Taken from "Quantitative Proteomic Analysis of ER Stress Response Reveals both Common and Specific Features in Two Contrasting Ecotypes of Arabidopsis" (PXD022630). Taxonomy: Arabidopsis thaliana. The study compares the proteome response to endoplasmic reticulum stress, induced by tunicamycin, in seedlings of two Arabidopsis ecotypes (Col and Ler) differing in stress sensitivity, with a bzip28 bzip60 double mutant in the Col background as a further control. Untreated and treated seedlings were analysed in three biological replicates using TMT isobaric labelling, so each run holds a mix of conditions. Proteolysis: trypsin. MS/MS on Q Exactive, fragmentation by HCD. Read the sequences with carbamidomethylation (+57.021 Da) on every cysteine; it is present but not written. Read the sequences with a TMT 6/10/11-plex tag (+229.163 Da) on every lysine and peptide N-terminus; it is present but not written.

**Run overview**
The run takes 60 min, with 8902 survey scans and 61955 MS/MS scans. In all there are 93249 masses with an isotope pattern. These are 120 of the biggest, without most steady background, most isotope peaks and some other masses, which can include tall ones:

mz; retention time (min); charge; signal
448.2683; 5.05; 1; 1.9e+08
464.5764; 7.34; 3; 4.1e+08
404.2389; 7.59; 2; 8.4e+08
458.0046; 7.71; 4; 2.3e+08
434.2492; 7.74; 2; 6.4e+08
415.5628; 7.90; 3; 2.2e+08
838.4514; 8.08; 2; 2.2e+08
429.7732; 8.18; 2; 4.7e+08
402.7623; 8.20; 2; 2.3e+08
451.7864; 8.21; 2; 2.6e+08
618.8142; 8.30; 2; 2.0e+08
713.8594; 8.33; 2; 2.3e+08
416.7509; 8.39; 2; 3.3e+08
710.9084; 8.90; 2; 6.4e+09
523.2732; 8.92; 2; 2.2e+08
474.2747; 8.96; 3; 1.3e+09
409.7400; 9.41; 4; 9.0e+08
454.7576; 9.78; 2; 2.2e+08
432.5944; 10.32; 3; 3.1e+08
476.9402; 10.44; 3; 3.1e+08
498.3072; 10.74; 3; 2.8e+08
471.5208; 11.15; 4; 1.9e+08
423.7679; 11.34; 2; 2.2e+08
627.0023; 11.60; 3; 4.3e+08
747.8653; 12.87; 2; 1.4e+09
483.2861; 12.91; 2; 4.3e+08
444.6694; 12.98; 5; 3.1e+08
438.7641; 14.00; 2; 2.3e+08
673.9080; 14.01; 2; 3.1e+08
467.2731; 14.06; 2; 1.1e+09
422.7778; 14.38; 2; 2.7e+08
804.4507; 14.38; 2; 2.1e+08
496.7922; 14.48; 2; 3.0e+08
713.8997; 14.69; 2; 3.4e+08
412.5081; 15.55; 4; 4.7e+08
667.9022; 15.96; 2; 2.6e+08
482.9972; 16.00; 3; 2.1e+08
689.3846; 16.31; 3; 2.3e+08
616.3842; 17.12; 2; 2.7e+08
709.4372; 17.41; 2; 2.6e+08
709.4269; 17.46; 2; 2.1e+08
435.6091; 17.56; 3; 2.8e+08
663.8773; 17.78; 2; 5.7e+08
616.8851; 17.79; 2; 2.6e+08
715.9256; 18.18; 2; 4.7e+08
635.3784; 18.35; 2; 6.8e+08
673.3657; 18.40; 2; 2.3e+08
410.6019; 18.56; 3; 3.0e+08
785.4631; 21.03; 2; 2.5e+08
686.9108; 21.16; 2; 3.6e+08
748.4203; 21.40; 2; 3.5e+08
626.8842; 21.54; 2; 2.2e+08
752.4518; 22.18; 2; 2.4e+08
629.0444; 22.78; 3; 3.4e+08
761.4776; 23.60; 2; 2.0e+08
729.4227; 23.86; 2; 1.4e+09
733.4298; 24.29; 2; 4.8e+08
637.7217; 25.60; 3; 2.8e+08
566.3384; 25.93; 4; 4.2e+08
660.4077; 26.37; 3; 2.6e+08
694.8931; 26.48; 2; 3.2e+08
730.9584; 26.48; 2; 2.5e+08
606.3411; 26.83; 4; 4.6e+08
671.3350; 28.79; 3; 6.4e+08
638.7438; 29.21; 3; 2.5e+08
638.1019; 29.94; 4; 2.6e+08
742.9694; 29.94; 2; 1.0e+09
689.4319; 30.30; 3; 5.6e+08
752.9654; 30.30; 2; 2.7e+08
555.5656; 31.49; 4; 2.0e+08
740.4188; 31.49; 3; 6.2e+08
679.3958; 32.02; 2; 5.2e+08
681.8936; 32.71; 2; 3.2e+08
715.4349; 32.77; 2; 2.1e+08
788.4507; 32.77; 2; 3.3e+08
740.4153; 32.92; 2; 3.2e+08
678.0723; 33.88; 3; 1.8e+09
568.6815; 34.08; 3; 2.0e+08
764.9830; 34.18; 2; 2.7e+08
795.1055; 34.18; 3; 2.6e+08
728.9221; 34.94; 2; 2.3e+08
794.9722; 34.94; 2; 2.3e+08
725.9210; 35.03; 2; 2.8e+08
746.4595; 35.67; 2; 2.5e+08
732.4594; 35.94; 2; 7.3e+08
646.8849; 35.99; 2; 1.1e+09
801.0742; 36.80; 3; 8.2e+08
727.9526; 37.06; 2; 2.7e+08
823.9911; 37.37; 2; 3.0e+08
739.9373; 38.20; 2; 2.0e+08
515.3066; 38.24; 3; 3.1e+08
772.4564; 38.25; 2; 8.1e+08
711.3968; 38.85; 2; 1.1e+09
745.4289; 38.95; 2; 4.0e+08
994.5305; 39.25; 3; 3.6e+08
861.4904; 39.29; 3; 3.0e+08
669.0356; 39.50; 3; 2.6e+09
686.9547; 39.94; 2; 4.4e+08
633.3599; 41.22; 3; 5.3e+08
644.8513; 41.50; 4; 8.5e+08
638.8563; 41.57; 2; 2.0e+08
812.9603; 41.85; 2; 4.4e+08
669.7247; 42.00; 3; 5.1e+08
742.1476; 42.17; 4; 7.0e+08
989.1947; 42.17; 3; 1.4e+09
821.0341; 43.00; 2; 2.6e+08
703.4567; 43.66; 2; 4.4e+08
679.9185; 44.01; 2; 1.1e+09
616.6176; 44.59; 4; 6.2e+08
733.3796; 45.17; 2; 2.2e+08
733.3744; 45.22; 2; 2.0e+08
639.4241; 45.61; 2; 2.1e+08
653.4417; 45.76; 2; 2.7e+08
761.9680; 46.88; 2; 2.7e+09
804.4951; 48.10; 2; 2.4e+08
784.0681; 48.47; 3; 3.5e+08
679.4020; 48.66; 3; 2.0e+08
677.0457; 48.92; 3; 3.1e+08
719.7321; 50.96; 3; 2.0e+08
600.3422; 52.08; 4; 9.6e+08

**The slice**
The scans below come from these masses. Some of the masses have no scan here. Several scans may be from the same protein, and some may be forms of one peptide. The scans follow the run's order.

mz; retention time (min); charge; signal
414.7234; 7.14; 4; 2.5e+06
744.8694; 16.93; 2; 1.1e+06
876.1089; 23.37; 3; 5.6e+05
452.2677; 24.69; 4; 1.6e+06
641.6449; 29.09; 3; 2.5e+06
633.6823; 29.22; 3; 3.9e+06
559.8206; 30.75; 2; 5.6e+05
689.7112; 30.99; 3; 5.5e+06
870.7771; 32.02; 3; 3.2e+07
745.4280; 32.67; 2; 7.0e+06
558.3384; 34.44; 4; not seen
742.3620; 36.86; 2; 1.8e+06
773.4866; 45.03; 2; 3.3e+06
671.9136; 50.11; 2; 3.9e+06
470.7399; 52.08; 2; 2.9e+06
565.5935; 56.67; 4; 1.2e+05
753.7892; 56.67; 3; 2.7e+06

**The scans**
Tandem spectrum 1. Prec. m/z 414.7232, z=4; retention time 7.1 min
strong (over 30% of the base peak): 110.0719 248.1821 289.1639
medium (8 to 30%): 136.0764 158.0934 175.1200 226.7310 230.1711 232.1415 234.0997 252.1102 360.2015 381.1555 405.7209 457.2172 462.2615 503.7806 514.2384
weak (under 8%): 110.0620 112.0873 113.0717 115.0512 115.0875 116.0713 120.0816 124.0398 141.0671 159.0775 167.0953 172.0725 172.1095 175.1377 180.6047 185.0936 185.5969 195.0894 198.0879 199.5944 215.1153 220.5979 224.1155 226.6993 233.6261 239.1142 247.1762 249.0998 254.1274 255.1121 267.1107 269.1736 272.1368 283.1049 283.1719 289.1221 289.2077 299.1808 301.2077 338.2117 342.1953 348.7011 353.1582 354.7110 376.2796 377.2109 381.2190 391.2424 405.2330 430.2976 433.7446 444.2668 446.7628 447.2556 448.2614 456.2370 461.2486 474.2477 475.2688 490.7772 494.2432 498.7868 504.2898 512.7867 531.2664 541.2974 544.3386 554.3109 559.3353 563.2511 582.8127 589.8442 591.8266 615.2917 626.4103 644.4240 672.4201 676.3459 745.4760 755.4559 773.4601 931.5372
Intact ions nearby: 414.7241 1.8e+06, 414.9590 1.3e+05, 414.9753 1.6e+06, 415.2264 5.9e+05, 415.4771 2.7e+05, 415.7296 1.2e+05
Fragment ions: 110.0719 -> imm. H, 112.0873 -> imm. R-NH3, 115.0512 -> internal GG, 141.0671 -> internal TG-H2O, 158.0934 -> y1-NH3, 159.0775 -> internal TG, 167.0953 -> internal GH-CO, 172.0725 -> internal GN, 175.1200 -> y1, 180.6047 -> y4++, 195.0894 -> internal GH, 215.1153 -> y2-NH3, 230.1711 -> cleaved tag, 232.1415 -> y2, 239.1142 -> internal HE-CO, 249.0998 -> internal HE-H2O, 267.1107 -> internal HE, 272.1368 -> y3-NH3, 289.1639 -> y3, 342.1953 -> y4-H2O, 360.2015 -> y4, 405.7209 -> b6++, 462.2615 -> b7++, 474.2477 -> y5, 503.7806 -> b8-H2O++, 504.2898 -> b8-H2O++ M+1, 512.7867 -> b8++, 514.2384 -> y6-NH3, 531.2664 -> y6, 554.3109 -> b9-H2O++, 582.8127 -> b10-H2O++, 591.8266 -> b10++, 615.2917 -> y7-NH3, 676.3459 -> y14-H2O++
Putative peptide: GGHELSLTTGNAGGR
Probability correct: 90%
Other possibilities: none close
From: Superoxide dismutase [Cu-Zn] 2, chloroplastic (CSD2, O78310)

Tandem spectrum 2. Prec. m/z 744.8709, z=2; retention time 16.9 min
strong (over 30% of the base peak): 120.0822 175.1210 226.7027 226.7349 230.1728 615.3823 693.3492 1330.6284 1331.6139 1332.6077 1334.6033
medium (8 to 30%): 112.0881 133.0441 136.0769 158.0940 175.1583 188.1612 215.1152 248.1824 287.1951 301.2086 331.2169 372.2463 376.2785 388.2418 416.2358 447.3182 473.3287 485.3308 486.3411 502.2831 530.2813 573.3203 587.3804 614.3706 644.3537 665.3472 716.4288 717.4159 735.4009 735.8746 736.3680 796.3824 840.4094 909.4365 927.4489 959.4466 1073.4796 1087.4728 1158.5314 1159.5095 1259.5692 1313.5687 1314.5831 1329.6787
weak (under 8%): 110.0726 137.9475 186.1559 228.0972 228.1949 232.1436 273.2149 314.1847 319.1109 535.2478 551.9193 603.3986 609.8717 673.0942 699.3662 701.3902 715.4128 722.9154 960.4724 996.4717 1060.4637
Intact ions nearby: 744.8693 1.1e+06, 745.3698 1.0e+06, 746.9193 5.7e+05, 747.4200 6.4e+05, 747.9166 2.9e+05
Fragment ions: 112.0881 -> imm. R-NH3, 120.0822 -> imm. F, 133.0441 -> imm. C(cam), 136.0769 -> imm. Y, 158.0940 -> y1-NH3, 175.1210 -> y1, 215.1152 -> y2-NH3, 230.1728 -> cleaved tag, 232.1436 -> y2, 287.1951 -> b1, 314.1847 -> y3-NH3, 319.1109 -> internal SCA, 331.2169 -> y3, 388.2418 -> a2, 416.2358 -> b2, 502.2831 -> a3, 530.2813 -> b3, 665.3472 -> a4, 693.3492 -> b4, 735.8746 -> precursor-H2O++, 736.3680 -> precursor-NH3++, 796.3824 -> y7, 840.4094 -> b5, 909.4365 -> b6-H2O, 927.4489 -> b6, 959.4466 -> y8, 1073.4796 -> y9, 1087.4728 -> b7, 1158.5314 -> b8, 1314.5831 -> b10
Putative peptide: GENYFSCAVGR
Probability correct: 99%
Other possibilities: none close
From: Alpha,alpha-trehalose-phosphate synthase [UDP-forming] 1 (TPS1, Q9SYM4)

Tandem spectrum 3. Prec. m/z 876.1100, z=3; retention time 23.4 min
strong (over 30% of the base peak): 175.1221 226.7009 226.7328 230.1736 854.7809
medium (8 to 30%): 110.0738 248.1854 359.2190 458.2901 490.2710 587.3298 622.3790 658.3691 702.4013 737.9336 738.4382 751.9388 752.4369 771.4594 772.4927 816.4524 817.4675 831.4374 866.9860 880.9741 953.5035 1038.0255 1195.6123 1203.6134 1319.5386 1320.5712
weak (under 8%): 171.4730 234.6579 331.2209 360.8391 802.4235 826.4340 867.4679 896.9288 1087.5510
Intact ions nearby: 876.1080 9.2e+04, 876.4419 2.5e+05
Fragment ions: 175.1221 -> y1, 230.1736 -> cleaved tag, 331.2209 -> a1, 359.2190 -> b1, 458.2901 -> b2, 490.2710 -> y4, 587.3298 -> b3, 622.3790 -> b7++, 658.3691 -> b4, 702.4013 -> b8++, 751.9388 -> b9++, 752.4369 -> b9++ M+1, 771.4594 -> b5, 816.4524 -> b10++, 854.7809 -> precursor-CH4SO+++, 880.9741 -> b11++
Putative peptide: EVEAIKDCVEEM[+15.9949]NDTVDR
Probability correct: 99%
Other possibilities: none close
From: Ripening-related protein-like (Q8L8T0)

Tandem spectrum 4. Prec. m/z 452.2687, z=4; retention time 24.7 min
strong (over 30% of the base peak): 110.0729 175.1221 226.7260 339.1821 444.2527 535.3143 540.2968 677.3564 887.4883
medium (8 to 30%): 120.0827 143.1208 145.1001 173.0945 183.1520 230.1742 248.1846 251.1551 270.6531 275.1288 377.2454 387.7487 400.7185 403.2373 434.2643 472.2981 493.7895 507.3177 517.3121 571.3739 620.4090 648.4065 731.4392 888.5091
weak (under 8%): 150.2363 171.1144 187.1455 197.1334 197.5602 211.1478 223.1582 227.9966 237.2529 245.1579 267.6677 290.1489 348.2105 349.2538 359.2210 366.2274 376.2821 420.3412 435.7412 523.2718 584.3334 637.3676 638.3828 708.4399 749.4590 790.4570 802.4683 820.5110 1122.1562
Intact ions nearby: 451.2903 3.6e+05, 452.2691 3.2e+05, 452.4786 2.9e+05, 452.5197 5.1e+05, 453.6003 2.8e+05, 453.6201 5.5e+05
Fragment ions: 110.0729 -> imm. H, 120.0827 -> imm. F, 143.1208 -> internal AV-CO, 145.1001 -> internal TA-CO, 171.1144 -> internal AV, 173.0945 -> internal TA, 175.1221 -> y1, 183.1520 -> internal PI-CO, 197.1334 -> internal VP, 211.1478 -> internal PI, 223.1582 -> internal IH-CO, 230.1742 -> cleaved tag, 251.1551 -> internal IH, 270.6531 -> y4++, 275.1288 -> internal HH, 290.1489 -> y2, 339.1821 -> y5++, 348.2105 -> internal PIH, 349.2538 -> a1, 377.2454 -> b1, 403.2373 -> y3, 434.2643 -> b2, 435.7412 -> y7-NH3++, 444.2527 -> y7++, 493.7895 -> y8++, 507.3177 -> a3, 517.3121 -> b3-H2O, 523.2718 -> y4-NH3, 535.3143 -> b3, 540.2968 -> y4, 620.4090 -> a4, 648.4065 -> b4, 677.3564 -> y5, 731.4392 -> b5-H2O, 749.4590 -> b5, 790.4570 -> y6, 802.4683 -> b6-H2O, 887.4883 -> y7
Putative peptide: FGTLTAVPIHHLDR
Probability correct: 99%
Other possibilities: none close
From: Alpha,alpha-trehalose-phosphate synthase [UDP-forming] 1 (TPS1, Q9SYM4)

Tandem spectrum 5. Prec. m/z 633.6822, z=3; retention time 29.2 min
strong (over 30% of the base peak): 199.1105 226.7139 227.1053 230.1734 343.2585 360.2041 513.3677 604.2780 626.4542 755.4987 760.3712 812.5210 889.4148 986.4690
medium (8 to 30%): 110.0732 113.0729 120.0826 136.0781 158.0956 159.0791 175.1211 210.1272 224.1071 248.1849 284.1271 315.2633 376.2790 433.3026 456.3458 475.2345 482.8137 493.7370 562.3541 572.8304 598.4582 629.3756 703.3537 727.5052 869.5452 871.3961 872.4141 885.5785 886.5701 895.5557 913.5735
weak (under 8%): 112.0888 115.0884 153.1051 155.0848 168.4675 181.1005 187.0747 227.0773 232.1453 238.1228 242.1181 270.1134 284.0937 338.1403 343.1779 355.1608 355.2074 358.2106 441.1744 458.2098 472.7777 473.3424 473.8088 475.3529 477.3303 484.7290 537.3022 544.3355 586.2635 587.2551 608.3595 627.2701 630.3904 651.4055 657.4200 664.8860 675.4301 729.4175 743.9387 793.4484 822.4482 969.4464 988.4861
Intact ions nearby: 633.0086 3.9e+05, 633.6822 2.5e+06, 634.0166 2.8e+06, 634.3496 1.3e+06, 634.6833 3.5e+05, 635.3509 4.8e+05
Fragment ions: 112.0888 -> imm. R-NH3, 158.0956 -> y1-NH3, 159.0791 -> internal GT, 175.1211 -> y1, 181.1005 -> internal TP-H2O, 187.0747 -> internal EG, 199.1105 -> internal TP, 227.1053 -> internal PE, 230.1734 -> cleaved tag, 232.1453 -> y2, 238.1228 -> y4++, 284.1271 -> internal PEG, 315.2633 -> a1, 343.1779 -> y3-NH3, 343.2585 -> b1, 360.2041 -> y3, 456.3458 -> b2, 458.2098 -> y4-NH3, 475.2345 -> y4, 484.7290 -> y9-H2O++, 493.7370 -> y9++, 513.3677 -> b3, 586.2635 -> y5-H2O, 587.2551 -> y5-NH3, 598.4582 -> a4, 604.2780 -> y5, 626.4542 -> b4, 627.2701 -> internal PEGVED, 703.3537 -> y6, 727.5052 -> a5, 755.4987 -> b5, 760.3712 -> y7, 812.5210 -> b6, 871.3961 -> y8-H2O, 872.4141 -> y8-H2O M+1, 885.5785 -> a7, 886.5701 -> a7 M+1, 889.4148 -> y8, 895.5557 -> b7-H2O, 913.5735 -> b7, 969.4464 -> y9-NH3, 986.4690 -> y9
Putative peptide: ILGLEGTPEGVEDQGR
Probability correct: 99%
Other possibilities: none close
From: Alpha,alpha-trehalose-phosphate synthase [UDP-forming] 1 (TPS1, Q9SYM4)

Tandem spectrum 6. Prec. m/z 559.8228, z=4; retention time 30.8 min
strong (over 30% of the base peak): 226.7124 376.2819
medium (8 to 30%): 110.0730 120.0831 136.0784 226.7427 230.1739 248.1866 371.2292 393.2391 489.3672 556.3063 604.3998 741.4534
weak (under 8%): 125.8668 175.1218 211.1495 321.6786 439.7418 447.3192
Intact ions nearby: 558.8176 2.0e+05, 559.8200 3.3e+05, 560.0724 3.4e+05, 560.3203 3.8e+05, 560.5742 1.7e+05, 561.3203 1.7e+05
Fragment ions: 110.0730 -> imm. H, 136.0784 -> imm. Y, 211.1495 -> internal PL, 230.1739 -> cleaved tag, 371.2292 -> y4++, 376.2819 -> y1, 393.2391 -> b1, 489.3672 -> y2, 556.3063 -> b2, 604.3998 -> y3, 741.4534 -> y4
Putative peptide: YYPTTSPLTLEHDIK
Probability correct: 90%
Other possibilities: none close
From: Probable glutathione peroxidase 8 (GPX8, Q8LBU2)

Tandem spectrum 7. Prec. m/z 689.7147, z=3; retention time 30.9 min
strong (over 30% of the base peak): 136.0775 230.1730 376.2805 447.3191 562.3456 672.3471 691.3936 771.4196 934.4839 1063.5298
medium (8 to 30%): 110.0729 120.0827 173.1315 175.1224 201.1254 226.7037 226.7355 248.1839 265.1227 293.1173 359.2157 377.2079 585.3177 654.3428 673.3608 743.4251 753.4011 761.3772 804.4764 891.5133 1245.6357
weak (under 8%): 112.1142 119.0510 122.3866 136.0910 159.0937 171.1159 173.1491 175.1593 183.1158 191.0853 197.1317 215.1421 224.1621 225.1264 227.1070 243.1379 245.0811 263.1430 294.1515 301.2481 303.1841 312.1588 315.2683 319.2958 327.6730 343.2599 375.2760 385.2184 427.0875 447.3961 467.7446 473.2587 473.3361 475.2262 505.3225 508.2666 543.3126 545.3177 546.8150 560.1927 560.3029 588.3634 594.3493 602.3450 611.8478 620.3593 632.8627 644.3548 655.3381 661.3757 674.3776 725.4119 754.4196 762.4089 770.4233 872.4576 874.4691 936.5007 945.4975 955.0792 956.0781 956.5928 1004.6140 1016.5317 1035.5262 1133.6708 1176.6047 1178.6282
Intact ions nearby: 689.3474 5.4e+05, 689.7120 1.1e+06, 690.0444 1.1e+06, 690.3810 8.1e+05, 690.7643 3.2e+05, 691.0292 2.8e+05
Fragment ions: 136.0775 -> imm. Y, 173.1315 -> internal LS-CO, 183.1158 -> internal LS-H2O, 201.1254 -> internal LS, 215.1421 -> internal EL-CO, 224.1621 -> y2++, 225.1264 -> internal EL-H2O, 227.1070 -> internal PE, 230.1730 -> cleaved tag, 243.1379 -> internal EL, 245.0811 -> internal ED, 263.1430 -> internal VY, 265.1227 -> internal YE-CO, 293.1173 -> internal YE, 359.2157 -> b1, 376.2805 -> y1, 447.3191 -> y2, 545.3177 -> y3-NH3, 562.3456 -> y3, 585.3177 -> b3, 644.3548 -> a4, 654.3428 -> b4-H2O, 655.3381 -> b4-H2O M+1, 672.3471 -> b4, 673.3608 -> b4 M+1, 691.3936 -> y4, 743.4251 -> a5, 753.4011 -> b5-H2O, 771.4196 -> b5, 804.4764 -> y5, 874.4691 -> y6-NH3, 891.5133 -> y6, 934.4839 -> b6, 1035.5262 -> a7, 1063.5298 -> b7, 1176.6047 -> b8, 1245.6357 -> b9-H2O
Putative peptide: EPESVYELSIEDAK
Probability correct: 99%
Other possibilities: none close
From: Probable glutathione peroxidase 8 (GPX8, Q8LBU2)

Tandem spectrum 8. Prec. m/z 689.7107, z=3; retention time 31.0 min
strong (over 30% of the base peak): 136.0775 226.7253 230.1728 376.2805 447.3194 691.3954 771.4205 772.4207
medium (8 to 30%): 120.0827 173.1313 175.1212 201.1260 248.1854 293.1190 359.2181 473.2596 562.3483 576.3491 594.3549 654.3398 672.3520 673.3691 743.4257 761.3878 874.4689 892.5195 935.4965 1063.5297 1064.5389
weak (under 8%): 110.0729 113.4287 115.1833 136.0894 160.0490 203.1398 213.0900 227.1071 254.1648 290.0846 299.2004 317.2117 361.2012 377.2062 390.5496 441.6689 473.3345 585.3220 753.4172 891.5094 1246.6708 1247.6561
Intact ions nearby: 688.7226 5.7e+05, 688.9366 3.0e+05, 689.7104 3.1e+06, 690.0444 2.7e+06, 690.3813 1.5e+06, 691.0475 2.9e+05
The same precursor as scan 7 and at about the same time. The peaks in common include scan 7's b4, b5, b7, y1, y2, y3, y4 and y6.
Fragment ions: 136.0775 -> imm. Y, 173.1313 -> internal LS-CO, 201.1260 -> internal LS, 227.1071 -> internal PE, 230.1728 -> cleaved tag, 293.1190 -> internal YE, 359.2181 -> b1, 376.2805 -> y1, 447.3194 -> y2, 562.3483 -> y3, 585.3220 -> b3, 654.3398 -> b4-H2O, 672.3520 -> b4, 691.3954 -> y4, 743.4257 -> a5, 753.4172 -> b5-H2O, 771.4205 -> b5, 891.5094 -> y6, 1063.5297 -> b7
Putative peptide: EPESVYELSIEDAK
Probability correct: 99%
Other possibilities: none close
From: Probable glutathione peroxidase 8 (GPX8, Q8LBU2)

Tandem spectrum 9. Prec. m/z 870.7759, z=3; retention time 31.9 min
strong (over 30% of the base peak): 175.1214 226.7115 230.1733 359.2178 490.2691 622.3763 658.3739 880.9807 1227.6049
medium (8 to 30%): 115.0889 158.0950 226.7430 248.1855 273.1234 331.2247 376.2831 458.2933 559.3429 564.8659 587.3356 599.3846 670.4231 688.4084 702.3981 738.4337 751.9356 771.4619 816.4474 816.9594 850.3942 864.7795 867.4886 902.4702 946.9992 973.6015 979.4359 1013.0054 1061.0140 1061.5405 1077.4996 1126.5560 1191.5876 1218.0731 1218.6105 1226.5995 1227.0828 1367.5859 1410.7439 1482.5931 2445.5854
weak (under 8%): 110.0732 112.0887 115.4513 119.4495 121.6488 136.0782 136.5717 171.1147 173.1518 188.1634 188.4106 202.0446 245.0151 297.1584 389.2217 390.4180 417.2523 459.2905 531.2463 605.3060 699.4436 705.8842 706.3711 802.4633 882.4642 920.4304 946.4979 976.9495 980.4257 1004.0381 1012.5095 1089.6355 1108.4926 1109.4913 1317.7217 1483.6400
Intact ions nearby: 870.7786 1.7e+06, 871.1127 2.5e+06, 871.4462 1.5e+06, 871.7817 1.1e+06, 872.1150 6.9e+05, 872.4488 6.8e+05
Relative to scan 3, the neutral mass is about 16.00 Da lighter. Shared peaks include that scan's b5, b7++, b8++, b9++, b10++, b11++, y1 and y4.
Fragment ions: 112.0887 -> imm. R-NH3, 136.5717 -> y2-H2O++, 158.0950 -> y1-NH3, 175.1214 -> y1, 230.1733 -> cleaved tag, 273.1234 -> y2-NH3, 331.2247 -> a1, 359.2178 -> b1, 389.2217 -> y3, 458.2933 -> b2, 459.2905 -> b2 M+1, 490.2691 -> y4, 559.3429 -> a3, 564.8659 -> b6++, 587.3356 -> b3, 605.3060 -> y5, 622.3763 -> b7++, 658.3739 -> b4, 702.3981 -> b8++, 751.9356 -> b9++, 771.4619 -> b5, 816.4474 -> b10++, 816.9594 -> b10++ M+1, 850.3942 -> y7, 864.7795 -> precursor-H2O+++, 880.9807 -> b11++, 920.4304 -> y13++, 946.4979 -> b12++, 946.9992 -> b12++ M+1, 979.4359 -> y8, 980.4257 -> y8 M+1, 1012.5095 -> y15++, 1013.0054 -> y15++ M+1, 1061.0140 -> b14++, 1108.4926 -> y9, 1109.4913 -> y9 M+1, 1126.5560 -> y17++, 1218.6105 -> b17++, 1367.5859 -> y11, 1482.5931 -> y12
Putative peptide: EVEAIKDCVEEMNDTVDR
Probability correct: 99%
Other possibilities: none close
From: Ripening-related protein-like (Q8L8T0)

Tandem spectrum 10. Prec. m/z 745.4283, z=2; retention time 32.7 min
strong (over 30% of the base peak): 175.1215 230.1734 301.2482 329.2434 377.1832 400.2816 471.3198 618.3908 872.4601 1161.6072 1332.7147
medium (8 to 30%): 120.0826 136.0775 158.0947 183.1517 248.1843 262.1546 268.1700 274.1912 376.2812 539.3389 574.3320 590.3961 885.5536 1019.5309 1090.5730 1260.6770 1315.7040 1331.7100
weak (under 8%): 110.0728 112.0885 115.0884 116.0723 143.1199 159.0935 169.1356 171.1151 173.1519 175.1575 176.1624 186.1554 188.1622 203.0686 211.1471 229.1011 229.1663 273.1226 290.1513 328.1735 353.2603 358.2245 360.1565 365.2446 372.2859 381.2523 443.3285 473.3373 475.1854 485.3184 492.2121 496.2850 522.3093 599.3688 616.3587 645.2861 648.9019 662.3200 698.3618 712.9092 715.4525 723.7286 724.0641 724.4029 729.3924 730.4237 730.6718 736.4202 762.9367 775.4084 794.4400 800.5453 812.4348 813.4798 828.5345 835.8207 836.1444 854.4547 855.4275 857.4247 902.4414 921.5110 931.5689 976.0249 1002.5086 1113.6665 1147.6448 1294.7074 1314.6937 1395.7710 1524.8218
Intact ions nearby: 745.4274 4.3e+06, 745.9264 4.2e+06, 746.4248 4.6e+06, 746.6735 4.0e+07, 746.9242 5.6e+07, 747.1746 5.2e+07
Fragment ions: 112.0885 -> imm. R-NH3, 120.0826 -> imm. F, 143.1199 -> internal IG-CO, 158.0947 -> y1-NH3, 171.1151 -> internal IG, 175.1215 -> y1, 183.1517 -> internal PI-CO, 203.0686 -> internal DS, 211.1471 -> internal PI, 230.1734 -> cleaved tag, 268.1700 -> internal PIG, 273.1226 -> y2-NH3, 290.1513 -> y2, 301.2482 -> a1, 329.2434 -> b1, 360.1565 -> y3-NH3, 372.2859 -> a2, 377.1832 -> y3, 381.2523 -> internal PIGI, 400.2816 -> b2, 443.3285 -> a3, 471.3198 -> b3, 475.1854 -> y4-NH3, 492.2121 -> y4, 496.2850 -> internal PIGID, 590.3961 -> a4, 618.3908 -> b4, 662.3200 -> y6, 736.4202 -> precursor-H2O++, 775.4084 -> y7, 800.5453 -> a6, 828.5345 -> b6, 854.4547 -> y8-H2O, 855.4275 -> y8-NH3, 872.4601 -> y8, 885.5536 -> b7, 1002.5086 -> y9-NH3, 1019.5309 -> y9, 1090.5730 -> y10, 1113.6665 -> b9, 1161.6072 -> y11
Putative peptide: VAAFPIGIDSDR
Probability correct: 99%
Other possibilities: none close
From: Alpha,alpha-trehalose-phosphate synthase [UDP-forming] 1 (TPS1, Q9SYM4)

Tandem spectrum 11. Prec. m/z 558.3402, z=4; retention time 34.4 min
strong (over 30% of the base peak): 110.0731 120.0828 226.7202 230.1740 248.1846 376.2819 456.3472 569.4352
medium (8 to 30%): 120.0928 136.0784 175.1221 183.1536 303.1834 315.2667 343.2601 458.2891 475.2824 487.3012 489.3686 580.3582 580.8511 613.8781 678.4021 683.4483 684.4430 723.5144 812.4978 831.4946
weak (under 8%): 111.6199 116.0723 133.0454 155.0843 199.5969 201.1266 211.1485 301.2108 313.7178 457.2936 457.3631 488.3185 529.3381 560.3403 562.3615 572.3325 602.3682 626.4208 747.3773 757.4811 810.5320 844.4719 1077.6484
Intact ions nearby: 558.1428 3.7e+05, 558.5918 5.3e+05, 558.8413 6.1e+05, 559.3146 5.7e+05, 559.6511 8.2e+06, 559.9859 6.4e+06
Fragment ions: 110.0731 -> imm. H, 120.0828 -> imm. F, 155.0843 -> internal PG, 183.1536 -> internal LP-CO, 211.1485 -> internal LP, 230.1740 -> cleaved tag, 313.7178 -> y3++, 315.2667 -> a1, 343.2601 -> b1, 376.2819 -> y1, 456.3472 -> b2, 475.2824 -> y6++, 489.3686 -> y2, 569.4352 -> b3, 580.3582 -> y8++, 580.8511 -> y8++ M+1, 626.4208 -> y3, 683.4483 -> y4, 684.4430 -> y4 M+1, 723.5144 -> b5, 810.5320 -> b6, 812.4978 -> y5
Putative peptide: IILPGSFNPLHEGHLK
Probability correct: 99%
Other possibilities: none close
From: Cytidyltransferase-like domain-containing protein (At2g01220, A0A178VYM8)

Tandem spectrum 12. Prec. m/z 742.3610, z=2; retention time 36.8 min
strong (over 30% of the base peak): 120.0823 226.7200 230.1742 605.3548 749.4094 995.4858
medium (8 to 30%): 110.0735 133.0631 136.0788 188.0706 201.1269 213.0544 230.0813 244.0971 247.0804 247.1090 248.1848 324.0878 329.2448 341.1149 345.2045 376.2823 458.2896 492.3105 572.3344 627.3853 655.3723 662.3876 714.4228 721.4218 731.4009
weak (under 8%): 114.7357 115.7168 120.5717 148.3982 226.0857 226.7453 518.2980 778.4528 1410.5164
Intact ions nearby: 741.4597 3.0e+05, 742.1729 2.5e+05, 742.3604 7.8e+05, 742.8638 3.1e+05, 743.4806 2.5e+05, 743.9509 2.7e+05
Fragment ions: 120.0823 -> imm. F, 133.0631 -> y1, 226.0857 -> internal EN-H2O, 230.0813 -> y2-NH3, 230.1742 -> cleaved tag, 244.0971 -> internal EN, 247.0804 -> internal MD, 247.1090 -> y2, 345.2045 -> b1, 458.2896 -> b2, 605.3548 -> b3, 662.3876 -> b4, 721.4218 -> a5, 731.4009 -> b5-H2O, 749.4094 -> b5, 995.4858 -> b7
Putative peptide: DLFGSMDIENN
Probability correct: 99%
Other possibilities: none close
From: RNApolymerase 14 kDa subunit (RPC14, A8MRK9)

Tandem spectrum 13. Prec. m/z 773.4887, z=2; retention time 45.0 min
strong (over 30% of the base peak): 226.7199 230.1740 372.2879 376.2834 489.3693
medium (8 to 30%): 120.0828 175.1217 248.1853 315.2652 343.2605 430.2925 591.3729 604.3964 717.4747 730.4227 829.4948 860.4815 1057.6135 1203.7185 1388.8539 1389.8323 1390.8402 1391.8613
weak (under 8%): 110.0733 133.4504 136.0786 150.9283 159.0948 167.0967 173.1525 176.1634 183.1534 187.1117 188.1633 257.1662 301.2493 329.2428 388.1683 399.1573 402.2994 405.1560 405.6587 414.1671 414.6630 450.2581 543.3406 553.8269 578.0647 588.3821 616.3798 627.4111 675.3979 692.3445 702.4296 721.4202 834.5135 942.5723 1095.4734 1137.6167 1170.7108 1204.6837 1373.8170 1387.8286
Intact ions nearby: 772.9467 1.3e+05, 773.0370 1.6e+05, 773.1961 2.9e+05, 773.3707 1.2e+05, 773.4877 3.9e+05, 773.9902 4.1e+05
Fragment ions: 159.0948 -> imm. W, 230.1740 -> cleaved tag, 315.2652 -> a1, 343.2605 -> b1, 376.2834 -> y1, 388.1683 -> internal SWN, 402.2994 -> a2, 430.2925 -> b2, 489.3693 -> y2, 588.3821 -> a3, 604.3964 -> y3, 616.3798 -> b3, 702.4296 -> a4, 717.4747 -> y4, 730.4227 -> b4, 829.4948 -> b5, 942.5723 -> b6, 1057.6135 -> b7, 1170.7108 -> b8, 1203.7185 -> y8
Putative peptide: ISWNVLDLK
Probability correct: 99%
Other possibilities: none close
From: Alpha,alpha-trehalose-phosphate synthase [UDP-forming] 1 (TPS1, Q9SYM4)

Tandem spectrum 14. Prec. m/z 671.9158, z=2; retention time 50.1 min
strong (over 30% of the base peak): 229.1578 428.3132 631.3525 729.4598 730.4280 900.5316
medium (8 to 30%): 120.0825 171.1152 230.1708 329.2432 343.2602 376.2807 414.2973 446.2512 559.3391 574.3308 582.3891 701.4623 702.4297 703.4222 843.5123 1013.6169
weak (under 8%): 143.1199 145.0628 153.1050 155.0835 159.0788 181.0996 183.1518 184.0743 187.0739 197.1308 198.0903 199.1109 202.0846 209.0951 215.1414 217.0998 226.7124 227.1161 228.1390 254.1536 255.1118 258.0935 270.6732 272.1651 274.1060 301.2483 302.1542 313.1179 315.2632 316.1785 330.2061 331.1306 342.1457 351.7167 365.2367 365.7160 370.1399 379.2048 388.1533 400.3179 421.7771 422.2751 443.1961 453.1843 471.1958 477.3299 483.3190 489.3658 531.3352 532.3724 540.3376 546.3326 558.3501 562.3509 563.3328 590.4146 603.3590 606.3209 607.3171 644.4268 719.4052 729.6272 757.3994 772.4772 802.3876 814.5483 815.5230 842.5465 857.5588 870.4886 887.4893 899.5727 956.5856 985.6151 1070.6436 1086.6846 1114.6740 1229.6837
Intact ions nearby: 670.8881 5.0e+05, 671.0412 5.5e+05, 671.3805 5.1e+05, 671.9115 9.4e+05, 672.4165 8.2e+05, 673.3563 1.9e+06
Fragment ions: 143.1199 -> internal IG-CO, 171.1152 -> internal IG, 181.0996 -> internal TP-H2O, 197.1308 -> internal LT-H2O, 199.1109 -> internal TP, 215.1414 -> internal LT, 229.1578 -> y2, 230.1708 -> cleaved tag, 254.1536 -> internal GLT-H2O, 272.1651 -> internal GLT, 315.2632 -> a1, 330.2061 -> y3, 343.2602 -> b1, 414.2973 -> b2, 546.3326 -> a3, 574.3308 -> b3, 603.3590 -> a4, 631.3525 -> b4, 702.4297 -> a5, 703.4222 -> a5 M+1, 730.4280 -> b5, 815.5230 -> a6, 843.5123 -> b6, 900.5316 -> b7, 985.6151 -> a8, 1013.6169 -> b8, 1086.6846 -> a9, 1114.6740 -> b9
Putative peptide: LACGVIGLTPL
Probability correct: 99%
Other possibilities: none close
From: Superoxide dismutase [Cu-Zn] 2, chloroplastic (CSD2, O78310)

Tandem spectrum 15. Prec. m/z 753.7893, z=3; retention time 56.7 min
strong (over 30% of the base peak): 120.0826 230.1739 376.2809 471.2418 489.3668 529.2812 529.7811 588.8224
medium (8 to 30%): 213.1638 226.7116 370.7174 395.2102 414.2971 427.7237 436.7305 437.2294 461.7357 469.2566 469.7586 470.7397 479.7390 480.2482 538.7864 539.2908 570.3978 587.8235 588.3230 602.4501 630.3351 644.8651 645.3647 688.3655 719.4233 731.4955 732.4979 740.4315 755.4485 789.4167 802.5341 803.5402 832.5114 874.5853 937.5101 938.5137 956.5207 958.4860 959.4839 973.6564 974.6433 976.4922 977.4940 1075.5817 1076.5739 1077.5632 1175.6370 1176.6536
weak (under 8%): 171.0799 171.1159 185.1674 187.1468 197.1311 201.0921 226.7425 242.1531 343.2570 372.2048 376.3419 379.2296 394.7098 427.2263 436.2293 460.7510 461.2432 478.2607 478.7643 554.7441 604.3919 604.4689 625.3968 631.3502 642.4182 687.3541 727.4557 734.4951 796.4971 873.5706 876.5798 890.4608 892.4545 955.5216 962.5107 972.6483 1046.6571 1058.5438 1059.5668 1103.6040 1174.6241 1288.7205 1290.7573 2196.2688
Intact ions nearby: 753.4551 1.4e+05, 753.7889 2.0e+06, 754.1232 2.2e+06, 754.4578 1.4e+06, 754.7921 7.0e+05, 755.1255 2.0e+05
Fragment ions: 230.1739 -> cleaved tag, 242.1531 -> internal VAA, 376.2809 -> y1, 489.3668 -> y2, 602.4501 -> y3, 630.3351 -> b4, 687.3541 -> b5, 731.4955 -> y4, 802.5341 -> y5, 873.5706 -> y6, 958.4860 -> b8-H2O, 972.6483 -> y7, 976.4922 -> b8, 1174.6241 -> b10
Putative peptide: EVGDGTTSVVIVAAELLK
Probability correct: 99%
Other possibilities: none close
From: T-complex protein 1 subunit alpha (CCT1, P28769)

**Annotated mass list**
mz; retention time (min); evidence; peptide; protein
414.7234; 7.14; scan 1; GGHELSLTTGNAGGR; CSD2
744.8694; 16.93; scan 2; GENYFSCAVGR; TPS1
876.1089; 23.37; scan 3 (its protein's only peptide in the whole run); EVEAIKDCVEEM[+15.9949]NDTVDR; Ripening-related protein-like (Q8L8T0) (rests on one peptide)
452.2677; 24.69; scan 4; FGTLTAVPIHHLDR; TPS1
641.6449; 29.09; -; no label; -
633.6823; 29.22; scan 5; ILGLEGTPEGVEDQGR; TPS1
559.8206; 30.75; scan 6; YYPTTSPLTLEHDIK; GPX8
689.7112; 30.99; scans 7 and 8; EPESVYELSIEDAK; GPX8
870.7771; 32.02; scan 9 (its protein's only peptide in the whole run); EVEAIKDCVEEMNDTVDR; Ripening-related protein-like (Q8L8T0) (rests on one peptide)
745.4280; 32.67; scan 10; VAAFPIGIDSDR; TPS1
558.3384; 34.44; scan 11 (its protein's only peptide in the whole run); IILPGSFNPLHEGHLK; Cytidyltransferase-like domain-containing protein (A0A178VYM8) (rests on one peptide)
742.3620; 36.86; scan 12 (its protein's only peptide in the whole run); DLFGSMDIENN; RPC14 (rests on one peptide)
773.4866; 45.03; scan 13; ISWNVLDLK; TPS1
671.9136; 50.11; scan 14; LACGVIGLTPL; CSD2
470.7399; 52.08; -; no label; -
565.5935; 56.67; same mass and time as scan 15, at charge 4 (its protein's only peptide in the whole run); EVGDGTTSVVIVAAELLK; CCT1 (rests on one peptide)
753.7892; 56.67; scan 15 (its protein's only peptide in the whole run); EVGDGTTSVVIVAAELLK; CCT1 (rests on one peptide)

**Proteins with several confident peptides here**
- Scans 1 and 14: 2 peptides of Superoxide dismutase [Cu-Zn] 2, chloroplastic (CSD2, O78310). These scans cover residues 191-216 of its 216 residues.
- Scans 2, 4, 5, 10 and 13: 5 peptides of Alpha,alpha-trehalose-phosphate synthase [UDP-forming] 1 (TPS1, Q9SYM4). These scans cover residues 307-322, 326-337, 431-444 and 894-913 of its 942 residues.
- Scans 6, 7 and 8: 2 peptides of Probable glutathione peroxidase 8 (GPX8, Q8LBU2). These scans cover residues 5-18 and 147-161 of its 167 residues.